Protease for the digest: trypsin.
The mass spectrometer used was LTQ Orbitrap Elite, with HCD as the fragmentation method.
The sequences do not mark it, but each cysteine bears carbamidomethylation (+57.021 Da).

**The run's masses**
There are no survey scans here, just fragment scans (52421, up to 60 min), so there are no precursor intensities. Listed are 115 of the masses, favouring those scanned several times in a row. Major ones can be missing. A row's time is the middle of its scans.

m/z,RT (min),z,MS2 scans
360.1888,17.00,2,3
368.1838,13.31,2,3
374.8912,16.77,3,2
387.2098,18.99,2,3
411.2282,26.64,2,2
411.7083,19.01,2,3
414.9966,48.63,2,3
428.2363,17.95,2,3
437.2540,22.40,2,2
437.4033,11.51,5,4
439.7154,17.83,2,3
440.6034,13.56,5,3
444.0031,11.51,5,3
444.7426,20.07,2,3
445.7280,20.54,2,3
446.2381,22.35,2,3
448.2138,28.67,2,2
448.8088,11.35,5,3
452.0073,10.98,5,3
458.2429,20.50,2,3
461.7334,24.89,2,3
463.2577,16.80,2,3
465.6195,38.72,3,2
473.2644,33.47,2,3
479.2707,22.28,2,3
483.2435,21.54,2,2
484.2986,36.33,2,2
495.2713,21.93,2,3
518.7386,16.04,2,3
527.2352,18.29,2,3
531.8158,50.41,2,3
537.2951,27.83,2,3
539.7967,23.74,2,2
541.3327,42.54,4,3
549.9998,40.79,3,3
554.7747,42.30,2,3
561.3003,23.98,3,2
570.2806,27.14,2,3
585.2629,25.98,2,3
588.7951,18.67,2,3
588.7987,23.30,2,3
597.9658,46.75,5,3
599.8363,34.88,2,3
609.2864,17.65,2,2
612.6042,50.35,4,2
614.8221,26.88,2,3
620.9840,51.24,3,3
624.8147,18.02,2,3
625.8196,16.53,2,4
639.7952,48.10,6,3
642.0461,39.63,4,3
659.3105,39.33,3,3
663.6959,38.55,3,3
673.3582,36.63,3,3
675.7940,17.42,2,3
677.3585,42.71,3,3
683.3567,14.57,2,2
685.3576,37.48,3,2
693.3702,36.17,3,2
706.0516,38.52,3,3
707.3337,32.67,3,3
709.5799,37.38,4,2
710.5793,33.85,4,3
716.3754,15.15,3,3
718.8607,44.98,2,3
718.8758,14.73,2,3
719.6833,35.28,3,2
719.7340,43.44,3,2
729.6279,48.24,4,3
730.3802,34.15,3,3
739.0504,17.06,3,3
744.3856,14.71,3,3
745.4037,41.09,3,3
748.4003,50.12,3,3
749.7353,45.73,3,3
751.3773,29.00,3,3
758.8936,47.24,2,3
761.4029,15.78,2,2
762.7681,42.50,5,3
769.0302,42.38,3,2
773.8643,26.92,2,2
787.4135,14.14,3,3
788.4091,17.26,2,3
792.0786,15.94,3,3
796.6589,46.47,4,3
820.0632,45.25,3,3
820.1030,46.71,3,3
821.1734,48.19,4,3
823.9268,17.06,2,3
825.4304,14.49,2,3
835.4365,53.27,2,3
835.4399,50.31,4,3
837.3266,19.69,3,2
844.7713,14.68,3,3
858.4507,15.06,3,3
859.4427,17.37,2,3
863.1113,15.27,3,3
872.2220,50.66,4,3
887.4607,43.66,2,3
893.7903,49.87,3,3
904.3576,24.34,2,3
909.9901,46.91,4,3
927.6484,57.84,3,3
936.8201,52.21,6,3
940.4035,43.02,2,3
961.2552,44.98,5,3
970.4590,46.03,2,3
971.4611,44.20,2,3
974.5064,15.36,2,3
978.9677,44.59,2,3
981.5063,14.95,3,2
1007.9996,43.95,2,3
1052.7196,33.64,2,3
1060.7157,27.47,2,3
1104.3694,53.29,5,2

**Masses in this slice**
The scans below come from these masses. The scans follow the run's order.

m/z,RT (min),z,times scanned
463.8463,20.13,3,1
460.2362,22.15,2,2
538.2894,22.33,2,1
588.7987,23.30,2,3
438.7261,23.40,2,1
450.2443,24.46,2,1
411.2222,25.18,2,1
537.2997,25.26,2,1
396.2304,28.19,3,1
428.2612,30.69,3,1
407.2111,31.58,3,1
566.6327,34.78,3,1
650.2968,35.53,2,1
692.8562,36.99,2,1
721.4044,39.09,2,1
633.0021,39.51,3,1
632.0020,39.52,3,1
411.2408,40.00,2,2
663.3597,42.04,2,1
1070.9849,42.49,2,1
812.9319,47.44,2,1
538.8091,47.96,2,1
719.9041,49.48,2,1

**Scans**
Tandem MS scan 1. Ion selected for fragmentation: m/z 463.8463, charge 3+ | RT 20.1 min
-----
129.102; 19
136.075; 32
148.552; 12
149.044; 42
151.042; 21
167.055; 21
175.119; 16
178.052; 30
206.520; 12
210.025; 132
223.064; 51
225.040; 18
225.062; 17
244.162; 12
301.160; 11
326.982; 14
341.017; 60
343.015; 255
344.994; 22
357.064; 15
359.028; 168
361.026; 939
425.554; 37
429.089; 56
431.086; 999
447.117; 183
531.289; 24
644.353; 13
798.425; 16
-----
Peak assignments: no assignments
Best hit: unknown

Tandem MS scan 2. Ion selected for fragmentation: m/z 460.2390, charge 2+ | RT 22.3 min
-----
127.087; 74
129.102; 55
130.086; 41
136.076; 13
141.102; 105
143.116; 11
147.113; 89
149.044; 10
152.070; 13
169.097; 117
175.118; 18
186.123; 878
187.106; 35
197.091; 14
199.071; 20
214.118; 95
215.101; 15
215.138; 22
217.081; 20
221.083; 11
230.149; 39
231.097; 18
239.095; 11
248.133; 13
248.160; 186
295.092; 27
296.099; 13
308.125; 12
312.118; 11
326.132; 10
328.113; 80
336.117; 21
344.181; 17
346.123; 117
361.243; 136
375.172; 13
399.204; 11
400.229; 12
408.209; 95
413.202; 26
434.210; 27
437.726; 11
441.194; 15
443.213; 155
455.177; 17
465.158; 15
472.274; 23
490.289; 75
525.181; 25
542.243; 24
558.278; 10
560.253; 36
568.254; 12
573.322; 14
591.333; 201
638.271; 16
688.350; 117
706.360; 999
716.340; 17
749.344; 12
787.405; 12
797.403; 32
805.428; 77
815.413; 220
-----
Peak assignments: 147.11 y1 +K; 248.16 y2 +T; 361.24 y3 +L; 490.29 y4 +E; 591.33 y5 +T; 706.36 y6 +D; 805.43 y7 +V; 214.12 b2 +NV; 129.10 y1-H2O; 130.09 y1-NH3; 230.15 y2-H2O; 472.27 y4-H2O; 573.32 y5-H2O; 688.35 y6-H2O; 197.09 b2-NH3; 312.12 b3-NH3; 186.12 a2; 187.11 VD-CO internal; 199.07 DT-H2O internal; 215.10 VD internal; 215.14 LT internal; 217.08 DT internal; 231.10 TE internal; 328.11 DTE-H2O internal; 344.18 TEL internal; 346.12 DTE internal
Best hit: NVDTELTK
Probability: 0.99

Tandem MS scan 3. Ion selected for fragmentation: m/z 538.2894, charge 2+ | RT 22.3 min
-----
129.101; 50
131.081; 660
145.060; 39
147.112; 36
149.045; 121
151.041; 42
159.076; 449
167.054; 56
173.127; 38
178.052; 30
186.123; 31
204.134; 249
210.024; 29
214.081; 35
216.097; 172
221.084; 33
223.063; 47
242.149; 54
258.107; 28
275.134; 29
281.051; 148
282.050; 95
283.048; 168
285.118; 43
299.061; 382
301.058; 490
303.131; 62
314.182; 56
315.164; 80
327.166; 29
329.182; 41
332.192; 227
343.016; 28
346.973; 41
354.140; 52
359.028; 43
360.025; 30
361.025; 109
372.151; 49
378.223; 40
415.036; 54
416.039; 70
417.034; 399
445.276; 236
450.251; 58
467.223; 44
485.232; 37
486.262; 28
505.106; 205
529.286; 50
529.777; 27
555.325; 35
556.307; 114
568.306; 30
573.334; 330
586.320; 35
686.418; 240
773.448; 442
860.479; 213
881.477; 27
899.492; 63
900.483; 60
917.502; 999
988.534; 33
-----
Peak assignments: 147.11 y1 +K; 204.13 y2 +G; 332.19 y3 +Q; 445.28 y4 +I; 573.33 y5 +Q; 686.42 y6 +I; 773.45 y7 +S; 860.48 y8 +S; 917.50 y9 +G; 988.53 y10 +A; 159.08 b2 +SA; 216.10 b3 +G; 303.13 b4 +S; 129.10 y1-H2O; 186.12 y2-H2O; 314.18 y3-H2O; 315.16 y3-NH3; 556.31 y5-NH3; 378.22 y7-H2O(2+); 899.49 y9-H2O; 900.48 y9-NH3; 450.25 y9-H2O(2+); 486.26 y10-NH3(2+); 285.12 b4-H2O; 372.15 b5-H2O; 485.23 b6-H2O; 131.08 a2; 275.13 a4; 529.29 precursor-H2O(2+); 529.78 precursor-NH3(2+); 145.06 GS internal; 242.15 IQ internal; 329.18 SIQ internal
Best hit: SAGSSIQIQGK
Probability: 0.99

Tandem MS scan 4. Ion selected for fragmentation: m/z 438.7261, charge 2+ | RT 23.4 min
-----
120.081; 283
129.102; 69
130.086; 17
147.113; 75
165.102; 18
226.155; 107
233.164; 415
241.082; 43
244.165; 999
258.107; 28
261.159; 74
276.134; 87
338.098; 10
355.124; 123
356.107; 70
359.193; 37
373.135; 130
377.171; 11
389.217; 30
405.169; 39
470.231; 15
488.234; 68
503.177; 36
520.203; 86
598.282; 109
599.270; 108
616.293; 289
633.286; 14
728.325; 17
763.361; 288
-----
Peak assignments: 147.11 y1 +K; 244.17 y2 +P; 359.19 y3 +D; 488.23 y4 +E; 616.29 y5 +Q; 763.36 y6 +F; 261.16 b2 +LF; 389.22 b3 +Q; 633.29 b5 +ED; 129.10 y1-H2O; 130.09 y1-NH3; 226.16 y2-H2O; 598.28 y5-H2O; 599.27 y5-NH3; 233.16 a2; 258.11 QE internal; 276.13 FQ internal; 355.12 QED-H2O internal; 373.14 QED internal; 520.20 FQED internal; 120.08 imm F
Best hit: LFQEDPK
Probability: 0.99

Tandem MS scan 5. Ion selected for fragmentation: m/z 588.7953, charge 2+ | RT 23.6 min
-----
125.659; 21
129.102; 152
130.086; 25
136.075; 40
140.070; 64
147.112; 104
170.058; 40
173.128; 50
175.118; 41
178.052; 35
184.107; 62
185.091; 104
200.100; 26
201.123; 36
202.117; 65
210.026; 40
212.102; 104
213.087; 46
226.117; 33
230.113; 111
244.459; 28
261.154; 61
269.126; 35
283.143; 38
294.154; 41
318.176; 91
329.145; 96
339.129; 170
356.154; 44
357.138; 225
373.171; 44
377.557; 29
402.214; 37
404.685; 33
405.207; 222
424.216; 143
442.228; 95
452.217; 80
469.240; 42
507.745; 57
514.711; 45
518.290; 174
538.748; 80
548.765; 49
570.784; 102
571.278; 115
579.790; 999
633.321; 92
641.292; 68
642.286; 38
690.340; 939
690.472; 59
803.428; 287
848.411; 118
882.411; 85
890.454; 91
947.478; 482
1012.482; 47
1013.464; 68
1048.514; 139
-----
Peak assignments: 147.11 y1 +K; 261.15 y2 +N; 318.18 y3 +G; 405.21 y4 +S; 518.29 y5 +I; 633.32 y6 +D; 690.34 y7 +G; 803.43 y8 +I; 402.21 y8(2+); 890.45 y9 +S; 947.48 y10 +G; 1048.51 y11 +T; 230.11 b2 +QT; 129.10 y1-H2O; 130.09 y1-NH3; 212.10 b2-H2O; 213.09 b2-NH3; 269.13 b3-H2O; 356.15 b4-H2O; 357.14 b4-NH3; 469.24 b5-H2O; 641.29 b7-H2O; 202.12 a2; 579.79 precursor-H2O(2+); 173.13 SI-CO internal; 201.12 SI internal; 373.17 SIGD internal
Best hit: QTGSIGDISGNK
Probability: 0.98

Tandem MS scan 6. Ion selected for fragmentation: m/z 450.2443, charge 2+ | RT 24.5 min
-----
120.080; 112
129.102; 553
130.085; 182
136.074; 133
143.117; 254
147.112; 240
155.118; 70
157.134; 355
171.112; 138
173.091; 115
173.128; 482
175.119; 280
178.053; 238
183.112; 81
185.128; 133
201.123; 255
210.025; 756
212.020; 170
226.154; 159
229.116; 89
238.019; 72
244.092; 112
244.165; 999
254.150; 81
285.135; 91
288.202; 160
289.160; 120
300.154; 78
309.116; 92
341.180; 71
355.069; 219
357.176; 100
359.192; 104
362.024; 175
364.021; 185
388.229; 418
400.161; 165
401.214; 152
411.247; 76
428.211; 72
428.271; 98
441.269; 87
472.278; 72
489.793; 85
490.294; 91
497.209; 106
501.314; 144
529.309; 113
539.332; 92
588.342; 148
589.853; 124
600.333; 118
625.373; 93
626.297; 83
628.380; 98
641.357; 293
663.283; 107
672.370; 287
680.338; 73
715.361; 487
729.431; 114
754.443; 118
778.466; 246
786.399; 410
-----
Peak assignments: 147.11 y1 +K; 244.17 y2 +P; 359.19 y3 +D; 472.28 y4 +L; 600.33 y5 +Q; 715.36 y6 +D; 786.40 y7 +A; 185.13 b2 +LA; 300.15 b3 +D; 428.21 b4 +Q; 129.10 y1-H2O; 130.09 y1-NH3; 226.15 y2-H2O; 341.18 y3-H2O; 157.13 a2; 357.18 DQL internal
Best hit: LADQLDPK
Probability: 0.99

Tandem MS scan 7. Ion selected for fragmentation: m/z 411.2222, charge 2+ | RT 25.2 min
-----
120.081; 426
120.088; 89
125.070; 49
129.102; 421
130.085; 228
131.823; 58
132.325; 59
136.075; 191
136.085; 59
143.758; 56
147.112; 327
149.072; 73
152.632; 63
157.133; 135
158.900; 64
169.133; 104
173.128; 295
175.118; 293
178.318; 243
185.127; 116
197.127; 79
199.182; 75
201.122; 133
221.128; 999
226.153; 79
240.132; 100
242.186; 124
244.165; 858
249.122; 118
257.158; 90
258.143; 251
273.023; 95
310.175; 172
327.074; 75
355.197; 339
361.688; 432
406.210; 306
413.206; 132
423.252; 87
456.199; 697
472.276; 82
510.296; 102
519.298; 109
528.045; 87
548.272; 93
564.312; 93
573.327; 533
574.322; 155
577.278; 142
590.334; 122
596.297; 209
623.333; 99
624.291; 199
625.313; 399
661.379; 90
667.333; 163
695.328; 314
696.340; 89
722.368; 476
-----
Peak assignments: 147.11 y1 +K; 310.18 y2 +Y; 510.30 y4 +SL; 625.31 y5 +D; 722.37 y6 +P; 361.69 y6(2+); 197.13 b2 +VP; 129.10 y1-H2O; 130.09 y1-NH3; 169.13 a2; 136.08 imm Y
Best hit: VPDSLYK
Probability: 0.99

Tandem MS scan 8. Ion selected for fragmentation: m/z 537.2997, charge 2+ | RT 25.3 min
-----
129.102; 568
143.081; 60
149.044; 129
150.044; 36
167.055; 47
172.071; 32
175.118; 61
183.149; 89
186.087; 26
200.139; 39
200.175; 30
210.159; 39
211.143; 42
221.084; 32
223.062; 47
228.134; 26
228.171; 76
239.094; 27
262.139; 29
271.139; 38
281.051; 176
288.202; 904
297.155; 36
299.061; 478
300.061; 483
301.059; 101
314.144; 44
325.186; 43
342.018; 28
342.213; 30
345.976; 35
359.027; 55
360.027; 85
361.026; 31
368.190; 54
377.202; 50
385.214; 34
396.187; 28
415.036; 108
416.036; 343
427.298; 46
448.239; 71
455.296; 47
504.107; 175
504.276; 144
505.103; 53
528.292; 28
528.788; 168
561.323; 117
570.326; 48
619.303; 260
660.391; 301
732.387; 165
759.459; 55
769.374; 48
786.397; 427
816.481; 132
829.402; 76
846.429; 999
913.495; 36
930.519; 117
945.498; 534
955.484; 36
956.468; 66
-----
Peak assignments: 175.12 y1 +R; 288.20 y2 +L; 504.28 y4 +TD; 619.30 y5 +D; 732.39 y6 +I; 846.43 y7 +N; 945.50 y8 +V; 228.17 b2 +KV; 342.21 b3 +N; 455.30 b4 +I; 570.33 b5 +D; 786.40 b7 +TD; 829.40 y7-NH3; 210.16 b2-H2O; 211.14 b2-NH3; 325.19 b3-NH3; 769.37 b7-NH3; 200.18 a2; 427.30 a4; 528.29 precursor-H2O(2+); 528.79 precursor-NH3(2+); 200.14 NI-CO internal; 228.13 NI internal
Best hit: KVNIDTDLR
Probability: 0.99

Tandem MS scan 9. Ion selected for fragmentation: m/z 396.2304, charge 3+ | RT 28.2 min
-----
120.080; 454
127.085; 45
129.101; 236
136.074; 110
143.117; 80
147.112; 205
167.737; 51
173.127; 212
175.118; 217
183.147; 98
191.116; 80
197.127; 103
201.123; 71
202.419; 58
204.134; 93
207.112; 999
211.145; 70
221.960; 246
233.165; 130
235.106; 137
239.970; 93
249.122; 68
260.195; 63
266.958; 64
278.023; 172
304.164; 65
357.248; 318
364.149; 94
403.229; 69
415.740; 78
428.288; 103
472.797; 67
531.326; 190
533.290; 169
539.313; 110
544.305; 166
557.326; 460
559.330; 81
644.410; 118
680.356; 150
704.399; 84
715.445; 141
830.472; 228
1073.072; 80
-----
Peak assignments: 175.12 y1 +R; 304.16 y2 +E; 403.23 y3 +V; 531.33 y4 +K; 644.41 y5 +I; 715.45 y6 +A; 830.47 y7 +D; 415.74 y7(2+); 544.31 y10(2+) +GSI; 129.10 a2
Best hit: VGSIDAIKVER
Probability: 0.99

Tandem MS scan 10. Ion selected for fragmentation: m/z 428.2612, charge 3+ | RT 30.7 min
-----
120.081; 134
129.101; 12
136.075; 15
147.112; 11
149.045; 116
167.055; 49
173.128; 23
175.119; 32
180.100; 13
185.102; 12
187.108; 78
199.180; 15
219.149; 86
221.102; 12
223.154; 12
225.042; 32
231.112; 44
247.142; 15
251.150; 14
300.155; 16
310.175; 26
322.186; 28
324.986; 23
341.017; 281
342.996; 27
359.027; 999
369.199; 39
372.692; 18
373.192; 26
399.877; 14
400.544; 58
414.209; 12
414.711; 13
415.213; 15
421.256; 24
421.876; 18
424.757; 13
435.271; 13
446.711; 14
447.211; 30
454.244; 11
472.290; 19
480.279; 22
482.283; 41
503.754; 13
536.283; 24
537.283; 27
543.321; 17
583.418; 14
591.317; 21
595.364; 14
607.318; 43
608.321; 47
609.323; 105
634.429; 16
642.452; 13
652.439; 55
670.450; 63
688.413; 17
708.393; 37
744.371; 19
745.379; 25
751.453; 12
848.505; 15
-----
Peak assignments: 175.12 y1 +R; 369.20 y3 +HG; 185.10 y3(2+); 482.28 y4 +I; 595.36 y5 +I; 751.45 y7 +GV; 848.51 y8 +P; 424.76 y8(2+); 322.19 b3 +IAH; 435.27 b4 +L; 688.41 b7 +PGV
Best hit: IAHLPGVIIHGR
Probability: 0.90
Probably co-isolated: QFIM(+15.99)HADFVR, 3+, precursor 427.21. Ions: 421.26 y3; 536.28 y4; 607.32 y5; 744.37 y6

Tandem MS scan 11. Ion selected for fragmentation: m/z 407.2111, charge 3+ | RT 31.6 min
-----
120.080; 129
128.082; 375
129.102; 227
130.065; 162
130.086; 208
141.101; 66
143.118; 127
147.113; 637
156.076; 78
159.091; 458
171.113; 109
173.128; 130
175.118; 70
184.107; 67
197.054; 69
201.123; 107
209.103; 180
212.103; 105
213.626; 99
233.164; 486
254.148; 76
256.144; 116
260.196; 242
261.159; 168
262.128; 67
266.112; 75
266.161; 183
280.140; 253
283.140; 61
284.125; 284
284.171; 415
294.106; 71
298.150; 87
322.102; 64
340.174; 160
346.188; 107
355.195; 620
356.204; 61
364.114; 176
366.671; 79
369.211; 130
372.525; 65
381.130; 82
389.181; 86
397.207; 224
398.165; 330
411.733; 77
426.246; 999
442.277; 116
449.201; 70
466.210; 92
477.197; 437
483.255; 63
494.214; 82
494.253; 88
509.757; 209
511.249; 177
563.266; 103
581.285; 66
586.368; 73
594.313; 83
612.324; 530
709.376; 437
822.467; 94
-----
Peak assignments: 147.11 y1 +K; 284.17 y2 +H; 426.25 y4 +AA; 213.63 y4(2+); 612.32 y5 +W; 709.38 y6 +P; 355.20 y6(2+); 822.47 y7 +L; 411.73 y7(2+); 212.10 b2 +NP; 283.14 b3 +A; 398.17 b4 +D; 511.25 b5 +L; 129.10 y1-H2O; 130.09 y1-NH3; 266.16 y2-H2O; 298.15 y5-NH3(2+); 266.11 b3-NH3; 184.11 a2; 483.26 a5; 209.10 AH internal; 280.14 AAH internal; 284.13 PAD internal; 397.21 PADL internal; 159.09 imm W
Best hit: NPADLPWAAHK
Probability: 0.99

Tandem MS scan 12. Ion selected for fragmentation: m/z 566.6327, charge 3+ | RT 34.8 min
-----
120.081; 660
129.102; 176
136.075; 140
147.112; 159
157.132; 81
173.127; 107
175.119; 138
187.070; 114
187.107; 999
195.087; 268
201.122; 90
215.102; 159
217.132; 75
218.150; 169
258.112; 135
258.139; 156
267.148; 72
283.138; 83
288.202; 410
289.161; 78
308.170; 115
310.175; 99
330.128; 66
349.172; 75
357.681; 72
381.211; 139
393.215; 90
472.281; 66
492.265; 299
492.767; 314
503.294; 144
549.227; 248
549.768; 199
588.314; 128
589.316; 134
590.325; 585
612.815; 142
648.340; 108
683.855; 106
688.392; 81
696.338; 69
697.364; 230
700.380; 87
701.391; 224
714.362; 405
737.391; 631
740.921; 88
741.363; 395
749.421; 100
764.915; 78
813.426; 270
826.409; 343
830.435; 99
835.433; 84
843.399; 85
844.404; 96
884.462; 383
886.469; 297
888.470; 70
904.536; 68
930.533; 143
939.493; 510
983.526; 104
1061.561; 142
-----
Peak assignments: 175.12 y1 +R; 289.16 y2 +N; 503.29 y4 +TI; 590.33 y5 +S; 737.39 y6 +F; 884.46 y7 +F; 983.53 y8 +V; 492.27 y8(2+); 714.36 b7; 357.68 b7(2+); 813.43 b8 +V; 349.17 b7-NH3(2+); 120.08 imm F; 492.77 y8(2+) M+1
Best hit: M(+15.99)VKPGGQVFFSTINR picked at isotope +1
Probability: 0.85
Other possibilities: MVKP(+15.99)GGQVFFSTINR picked at isotope +1, 0.15

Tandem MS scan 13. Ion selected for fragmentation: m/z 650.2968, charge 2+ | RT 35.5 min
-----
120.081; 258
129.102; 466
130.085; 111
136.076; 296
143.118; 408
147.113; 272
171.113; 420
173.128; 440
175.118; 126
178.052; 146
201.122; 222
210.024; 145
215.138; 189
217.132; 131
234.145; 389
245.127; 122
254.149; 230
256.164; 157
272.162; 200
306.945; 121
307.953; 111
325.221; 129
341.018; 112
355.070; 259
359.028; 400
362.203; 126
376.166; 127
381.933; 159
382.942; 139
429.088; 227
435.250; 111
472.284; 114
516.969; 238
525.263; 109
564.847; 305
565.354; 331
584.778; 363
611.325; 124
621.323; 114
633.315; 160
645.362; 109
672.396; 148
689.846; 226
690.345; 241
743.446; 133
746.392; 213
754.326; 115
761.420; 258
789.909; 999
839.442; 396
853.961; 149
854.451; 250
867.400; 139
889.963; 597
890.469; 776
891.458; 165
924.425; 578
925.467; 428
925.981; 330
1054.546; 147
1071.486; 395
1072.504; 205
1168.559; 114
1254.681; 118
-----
Peak assignments: 147.11 y1 +K; 234.15 y2 +S; 867.40 y9; 924.43 y10 +G; 1071.49 y11 +F; 1168.56 y12 +P; 584.78 y12(2+); 376.17 b3 +MPF; 129.10 y1-H2O; 130.09 y1-NH3; 120.08 imm F; 136.08 imm Y
Best hit: MPFGGGGPYAMSK
Probability: 0.99

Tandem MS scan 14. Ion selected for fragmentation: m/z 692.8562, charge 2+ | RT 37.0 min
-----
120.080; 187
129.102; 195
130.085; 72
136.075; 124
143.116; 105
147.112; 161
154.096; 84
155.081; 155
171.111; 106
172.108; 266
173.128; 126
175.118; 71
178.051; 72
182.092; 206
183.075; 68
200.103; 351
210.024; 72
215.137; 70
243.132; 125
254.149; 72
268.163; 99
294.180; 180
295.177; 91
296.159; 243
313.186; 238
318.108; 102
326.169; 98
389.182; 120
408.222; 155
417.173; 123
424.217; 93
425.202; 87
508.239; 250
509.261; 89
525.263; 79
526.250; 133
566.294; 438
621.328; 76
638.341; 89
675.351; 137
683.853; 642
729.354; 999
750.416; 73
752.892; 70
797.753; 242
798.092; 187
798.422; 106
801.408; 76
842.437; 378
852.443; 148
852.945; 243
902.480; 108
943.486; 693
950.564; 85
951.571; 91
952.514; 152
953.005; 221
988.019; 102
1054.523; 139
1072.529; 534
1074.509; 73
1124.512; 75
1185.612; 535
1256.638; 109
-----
Peak assignments: 147.11 y1 +K; 294.18 y2 +F; 408.22 y3 +N; 566.29 y5 +GT; 729.35 y6 +Y; 842.44 y7 +I; 943.49 y8 +T; 1072.53 y9 +E; 1185.61 y10 +L; 1256.64 y11 +A; 200.10 b2 +QA; 313.19 b3 +L; 129.10 y1-H2O; 130.09 y1-NH3; 1054.52 y9-H2O; 182.09 b2-H2O; 183.08 b2-NH3; 295.18 b3-H2O; 296.16 b3-NH3; 424.22 b4-H2O; 425.20 b4-NH3; 525.26 b5-H2O; 526.25 b5-NH3; 801.41 b7-H2O; 1074.51 b10-NH3; 172.11 a2; 683.85 precursor-H2O(2+); 215.14 TI internal; 243.13 LE internal; 120.08 imm F; 136.08 imm Y
Best hit: QALETIYGTNFK
Probability: 0.99

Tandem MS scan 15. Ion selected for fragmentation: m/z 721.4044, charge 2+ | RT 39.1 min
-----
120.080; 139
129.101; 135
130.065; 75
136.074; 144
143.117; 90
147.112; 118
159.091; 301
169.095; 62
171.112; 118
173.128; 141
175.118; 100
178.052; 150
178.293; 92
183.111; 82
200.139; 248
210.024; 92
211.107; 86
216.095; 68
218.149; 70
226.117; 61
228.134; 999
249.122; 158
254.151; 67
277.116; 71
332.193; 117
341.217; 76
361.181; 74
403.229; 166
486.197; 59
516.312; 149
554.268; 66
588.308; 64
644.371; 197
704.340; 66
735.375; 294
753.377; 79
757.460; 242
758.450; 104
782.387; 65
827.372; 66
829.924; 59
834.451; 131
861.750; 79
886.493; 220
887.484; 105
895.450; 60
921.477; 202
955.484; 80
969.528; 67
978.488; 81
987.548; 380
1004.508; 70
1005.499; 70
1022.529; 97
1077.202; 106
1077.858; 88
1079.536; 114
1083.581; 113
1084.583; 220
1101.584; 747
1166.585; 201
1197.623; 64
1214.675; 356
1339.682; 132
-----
Peak assignments: 147.11 y1 +K; 218.15 y2 +A; 332.19 y3 +N; 403.23 y4 +A; 516.31 y5 +L; 644.37 y6 +Q; 757.46 y7 +L; 886.49 y8 +E; 987.55 y9 +T; 1101.58 y10 +N; 1214.68 y11 +I; 228.13 b2 +IN; 341.22 b3 +I; 129.10 y1-H2O; 969.53 y9-H2O; 1083.58 y10-H2O; 211.11 b2-NH3; 200.14 a2
Best hit: ININTELQLANAK
Probability: 0.99

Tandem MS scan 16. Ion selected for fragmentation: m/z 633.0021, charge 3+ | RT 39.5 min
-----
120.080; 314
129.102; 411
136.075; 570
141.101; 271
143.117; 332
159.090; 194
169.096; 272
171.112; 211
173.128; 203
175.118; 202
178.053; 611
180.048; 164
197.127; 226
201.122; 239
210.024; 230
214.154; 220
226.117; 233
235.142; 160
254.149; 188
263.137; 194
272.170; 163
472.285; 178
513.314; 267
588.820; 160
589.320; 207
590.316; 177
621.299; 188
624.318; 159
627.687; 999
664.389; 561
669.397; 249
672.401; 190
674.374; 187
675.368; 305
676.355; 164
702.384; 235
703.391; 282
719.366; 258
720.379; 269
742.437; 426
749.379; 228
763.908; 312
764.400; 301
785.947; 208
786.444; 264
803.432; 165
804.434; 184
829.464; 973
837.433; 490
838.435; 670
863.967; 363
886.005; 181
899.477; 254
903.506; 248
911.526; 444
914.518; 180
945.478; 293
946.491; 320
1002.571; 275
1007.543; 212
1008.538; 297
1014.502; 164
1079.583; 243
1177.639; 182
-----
Peak assignments: 674.37 y6; 837.43 y7 +Y; 1007.54 y9 +GI; 702.38 y13(2+); 719.37 b6; 129.10 y1-H2O; 120.08 imm F; 136.08 imm Y; 838.44 y7 M+1; 1008.54 y9 M+1
Best hit: SFKQEVPAGIYEVEIGK picked at isotope +3
Probability: 0.40
Other possibilities: SFKQ(+0.98)EVPAGIYEVEIGK picked at isotope +2, 0.15

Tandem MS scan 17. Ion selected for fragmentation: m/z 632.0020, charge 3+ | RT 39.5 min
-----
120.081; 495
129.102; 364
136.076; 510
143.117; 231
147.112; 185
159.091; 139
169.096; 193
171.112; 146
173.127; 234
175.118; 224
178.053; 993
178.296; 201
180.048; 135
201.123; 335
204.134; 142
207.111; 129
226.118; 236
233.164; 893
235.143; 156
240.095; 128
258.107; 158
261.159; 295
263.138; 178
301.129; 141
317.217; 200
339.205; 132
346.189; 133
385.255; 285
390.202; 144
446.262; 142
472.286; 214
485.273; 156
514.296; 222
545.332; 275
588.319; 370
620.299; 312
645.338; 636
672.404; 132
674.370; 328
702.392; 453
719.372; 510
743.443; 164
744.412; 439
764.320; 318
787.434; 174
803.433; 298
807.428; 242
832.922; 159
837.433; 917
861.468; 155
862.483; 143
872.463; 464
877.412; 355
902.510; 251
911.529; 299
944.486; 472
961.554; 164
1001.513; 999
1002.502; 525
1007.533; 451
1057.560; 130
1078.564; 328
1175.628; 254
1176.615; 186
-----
Peak assignments: 147.11 y1 +K; 204.13 y2 +G; 317.22 y3 +I; 446.26 y4 +E; 545.33 y5 +V; 674.37 y6 +E; 837.43 y7 +Y; 1007.53 y9 +GI; 1078.56 y10 +A; 1175.63 y11 +P; 588.32 y11(2+); 620.30 b5; 719.37 b6 +V; 944.49 b9 +PAG; 1057.56 b10 +I; 129.10 y1-H2O; 207.11 a2; 226.12 PAG internal; 339.21 PAGI internal; 485.27 KQEV internal; 120.08 imm F; 136.08 imm Y
Best hit: SFKQEVPAGIYEVEIGK
Probability: 0.99

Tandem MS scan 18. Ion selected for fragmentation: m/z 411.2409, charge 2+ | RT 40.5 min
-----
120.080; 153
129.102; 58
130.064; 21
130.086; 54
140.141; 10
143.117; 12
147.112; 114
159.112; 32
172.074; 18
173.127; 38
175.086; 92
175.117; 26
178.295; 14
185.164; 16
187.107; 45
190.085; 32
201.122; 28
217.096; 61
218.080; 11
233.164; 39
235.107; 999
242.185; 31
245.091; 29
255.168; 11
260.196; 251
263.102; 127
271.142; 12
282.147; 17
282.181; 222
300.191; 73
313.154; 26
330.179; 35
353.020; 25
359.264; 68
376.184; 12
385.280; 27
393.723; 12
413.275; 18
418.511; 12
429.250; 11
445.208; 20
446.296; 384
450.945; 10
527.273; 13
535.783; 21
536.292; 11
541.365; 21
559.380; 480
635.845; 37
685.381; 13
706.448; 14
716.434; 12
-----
Peak assignments: 147.11 y1 +K; 260.20 y2 +I; 359.26 y3 +V; 446.30 y4 +S; 559.38 y5 +I; 706.45 y6 +F; 263.10 b2 +DF; 376.18 b3 +I; 129.10 y1-H2O; 130.09 y1-NH3; 242.19 y2-H2O; 541.37 y5-H2O; 245.09 b2-H2O; 445.21 b4-H2O; 235.11 a2; 159.11 SV-CO internal; 173.13 IS-CO internal; 187.11 SV internal; 201.12 IS internal; 282.18 ISV-H2O internal; 300.19 ISV internal; 413.28 ISVI internal; 120.08 imm F
Best hit: DFISVIK
Probability: 0.99

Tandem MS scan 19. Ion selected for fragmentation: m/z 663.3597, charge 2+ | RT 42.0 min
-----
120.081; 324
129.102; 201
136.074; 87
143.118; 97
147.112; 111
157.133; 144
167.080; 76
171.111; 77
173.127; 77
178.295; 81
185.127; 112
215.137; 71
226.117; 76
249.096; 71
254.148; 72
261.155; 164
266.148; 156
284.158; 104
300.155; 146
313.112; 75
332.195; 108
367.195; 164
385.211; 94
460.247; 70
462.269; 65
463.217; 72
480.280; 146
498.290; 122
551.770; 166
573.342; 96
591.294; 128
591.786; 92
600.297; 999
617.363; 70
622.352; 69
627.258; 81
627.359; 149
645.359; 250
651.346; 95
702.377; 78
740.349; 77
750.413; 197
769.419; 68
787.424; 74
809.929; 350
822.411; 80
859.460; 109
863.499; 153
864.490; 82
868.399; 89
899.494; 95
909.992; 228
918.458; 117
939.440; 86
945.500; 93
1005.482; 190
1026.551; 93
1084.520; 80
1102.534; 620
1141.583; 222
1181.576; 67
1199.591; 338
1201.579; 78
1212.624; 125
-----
Peak assignments: 147.11 y1 +K; 261.16 y2 +N; 651.35 y5 +NYI; 750.41 y6 +V; 863.50 y7 +L; 1026.55 y8 +Y; 1141.58 y9 +D; 1212.62 y10 +A; 185.13 b2 +IA; 300.16 b3 +D; 463.22 b4 +Y; 129.10 y1-H2O; 367.20 y6-NH3(2+); 157.13 a2; 136.07 imm Y
Best hit: IADYLVNYINK
Probability: 0.99

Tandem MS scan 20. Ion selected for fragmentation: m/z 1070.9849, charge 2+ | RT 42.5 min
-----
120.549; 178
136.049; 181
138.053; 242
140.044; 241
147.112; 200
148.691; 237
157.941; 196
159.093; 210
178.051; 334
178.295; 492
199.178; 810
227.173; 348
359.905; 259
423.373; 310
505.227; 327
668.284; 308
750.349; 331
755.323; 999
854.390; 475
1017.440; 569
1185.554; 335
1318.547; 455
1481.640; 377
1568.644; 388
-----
Peak assignments: 147.11 y1 +K; 505.23 y4 +DNE; 668.28 y5 +Y; 755.32 y6 +S; 854.39 y7 +V; 1017.44 y8 +Y; 1318.55 y10 +DW; 1481.64 y11 +Y; 1568.64 y12 +S; 227.17 b2 +LI; 199.18 a2; 159.09 imm W
Best hit: LITGSTSYDWYVSYDNEK
Probability: 0.99

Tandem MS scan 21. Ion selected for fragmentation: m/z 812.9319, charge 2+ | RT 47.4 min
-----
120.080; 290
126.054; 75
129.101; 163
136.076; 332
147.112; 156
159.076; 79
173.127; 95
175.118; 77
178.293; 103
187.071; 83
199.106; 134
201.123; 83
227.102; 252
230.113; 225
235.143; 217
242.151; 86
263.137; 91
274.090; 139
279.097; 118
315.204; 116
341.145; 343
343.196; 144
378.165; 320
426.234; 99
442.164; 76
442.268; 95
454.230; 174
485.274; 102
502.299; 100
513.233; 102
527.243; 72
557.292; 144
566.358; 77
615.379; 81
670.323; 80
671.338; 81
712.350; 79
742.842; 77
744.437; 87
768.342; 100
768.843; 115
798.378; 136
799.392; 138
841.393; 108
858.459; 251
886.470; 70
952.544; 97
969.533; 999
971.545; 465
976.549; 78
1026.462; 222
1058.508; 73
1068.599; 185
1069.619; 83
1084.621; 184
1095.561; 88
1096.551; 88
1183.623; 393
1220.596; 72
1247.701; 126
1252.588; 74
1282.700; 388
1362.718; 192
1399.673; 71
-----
Peak assignments: 147.11 y1 +K; 502.30 y4 +QQV; 615.38 y5 +I; 744.44 y6 +E; 858.46 y7 +N; 971.55 y8 +L; 1084.62 y9 +I; 1247.70 y10 +Y; 1362.72 y11 +D; 263.14 b2 +VY; 378.17 b3 +D; 129.10 y1-H2O; 485.27 y4-NH3; 235.14 a2; 136.08 imm Y
Best hit: VYDYILNEIQQVK
Probability: 0.99

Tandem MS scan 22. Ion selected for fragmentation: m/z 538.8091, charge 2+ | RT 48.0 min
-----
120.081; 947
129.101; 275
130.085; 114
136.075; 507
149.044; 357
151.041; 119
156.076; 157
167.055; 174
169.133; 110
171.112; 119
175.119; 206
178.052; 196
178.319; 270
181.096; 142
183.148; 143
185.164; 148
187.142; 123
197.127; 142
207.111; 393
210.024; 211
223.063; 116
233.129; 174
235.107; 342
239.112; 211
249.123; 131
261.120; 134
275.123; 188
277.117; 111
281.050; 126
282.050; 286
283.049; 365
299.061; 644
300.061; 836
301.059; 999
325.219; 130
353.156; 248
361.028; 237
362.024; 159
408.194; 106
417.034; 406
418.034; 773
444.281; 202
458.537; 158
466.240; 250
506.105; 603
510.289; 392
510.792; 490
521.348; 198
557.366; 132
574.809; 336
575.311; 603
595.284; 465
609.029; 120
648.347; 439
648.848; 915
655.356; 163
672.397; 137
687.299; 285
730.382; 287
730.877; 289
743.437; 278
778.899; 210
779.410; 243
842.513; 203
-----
Peak assignments: 444.28 y4; 557.37 y5 +I; 743.44 y6 +W; 842.51 y7 +V; 235.11 b2 +SF; 730.38 b6; 129.10 y1-H2O; 130.09 y1-NH3; 207.11 a2; 120.08 imm F
Best hit: SFVWIPSIK
Probability: 0.80

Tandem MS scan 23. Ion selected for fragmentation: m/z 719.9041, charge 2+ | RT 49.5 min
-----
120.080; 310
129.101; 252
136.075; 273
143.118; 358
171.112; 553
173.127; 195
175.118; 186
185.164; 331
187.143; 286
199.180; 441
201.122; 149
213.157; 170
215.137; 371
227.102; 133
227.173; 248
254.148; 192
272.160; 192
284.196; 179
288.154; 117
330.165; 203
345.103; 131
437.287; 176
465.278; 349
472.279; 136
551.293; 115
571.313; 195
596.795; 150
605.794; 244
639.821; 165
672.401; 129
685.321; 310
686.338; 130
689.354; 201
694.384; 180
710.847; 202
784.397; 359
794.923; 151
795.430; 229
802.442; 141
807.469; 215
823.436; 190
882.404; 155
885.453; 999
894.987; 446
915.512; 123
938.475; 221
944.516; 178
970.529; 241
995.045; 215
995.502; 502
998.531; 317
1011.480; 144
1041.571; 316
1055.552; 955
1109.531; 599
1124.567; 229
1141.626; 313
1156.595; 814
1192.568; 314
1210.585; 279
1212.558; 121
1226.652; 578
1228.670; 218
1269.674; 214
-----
Peak assignments: 175.12 y1 +R; 694.38 y6; 807.47 y7 +L; 970.53 y8 +Y; 1041.57 y9 +A; 1226.65 y12 +GGA; 213.16 b2 +VL; 185.16 a2; 120.08 imm F; 136.08 imm Y
Best hit: VLGGAAYLFTGLTR
Probability: 0.90

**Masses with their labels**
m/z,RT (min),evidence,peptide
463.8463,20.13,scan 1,not assigned
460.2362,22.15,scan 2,NVDTELTK
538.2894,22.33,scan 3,SAGSSIQIQGK
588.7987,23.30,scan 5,QTGSIGDISGNK
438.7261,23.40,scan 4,LFQEDPK
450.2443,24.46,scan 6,LADQLDPK
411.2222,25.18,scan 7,VPDSLYK
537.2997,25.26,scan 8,KVNIDTDLR
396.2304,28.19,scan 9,VGSIDAIKVER
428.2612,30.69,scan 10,IAHLPGVIIHGR
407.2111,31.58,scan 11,NPADLPWAAHK
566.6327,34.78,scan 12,M(+15.99)VKPGGQVFFSTINR picked at isotope +1 (site uncertain)
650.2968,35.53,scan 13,MPFGGGGPYAMSK
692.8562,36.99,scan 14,QALETIYGTNFK
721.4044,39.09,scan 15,ININTELQLANAK
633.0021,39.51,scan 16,SFKQEVPAGIYEVEIGK picked at isotope +3 (only a guess)
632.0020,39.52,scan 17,SFKQEVPAGIYEVEIGK
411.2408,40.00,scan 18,DFISVIK
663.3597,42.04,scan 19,IADYLVNYINK
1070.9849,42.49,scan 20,LITGSTSYDWYVSYDNEK
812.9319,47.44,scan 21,VYDYILNEIQQVK
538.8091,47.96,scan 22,SFVWIPSIK (uncertain)
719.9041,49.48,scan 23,VLGGAAYLFTGLTR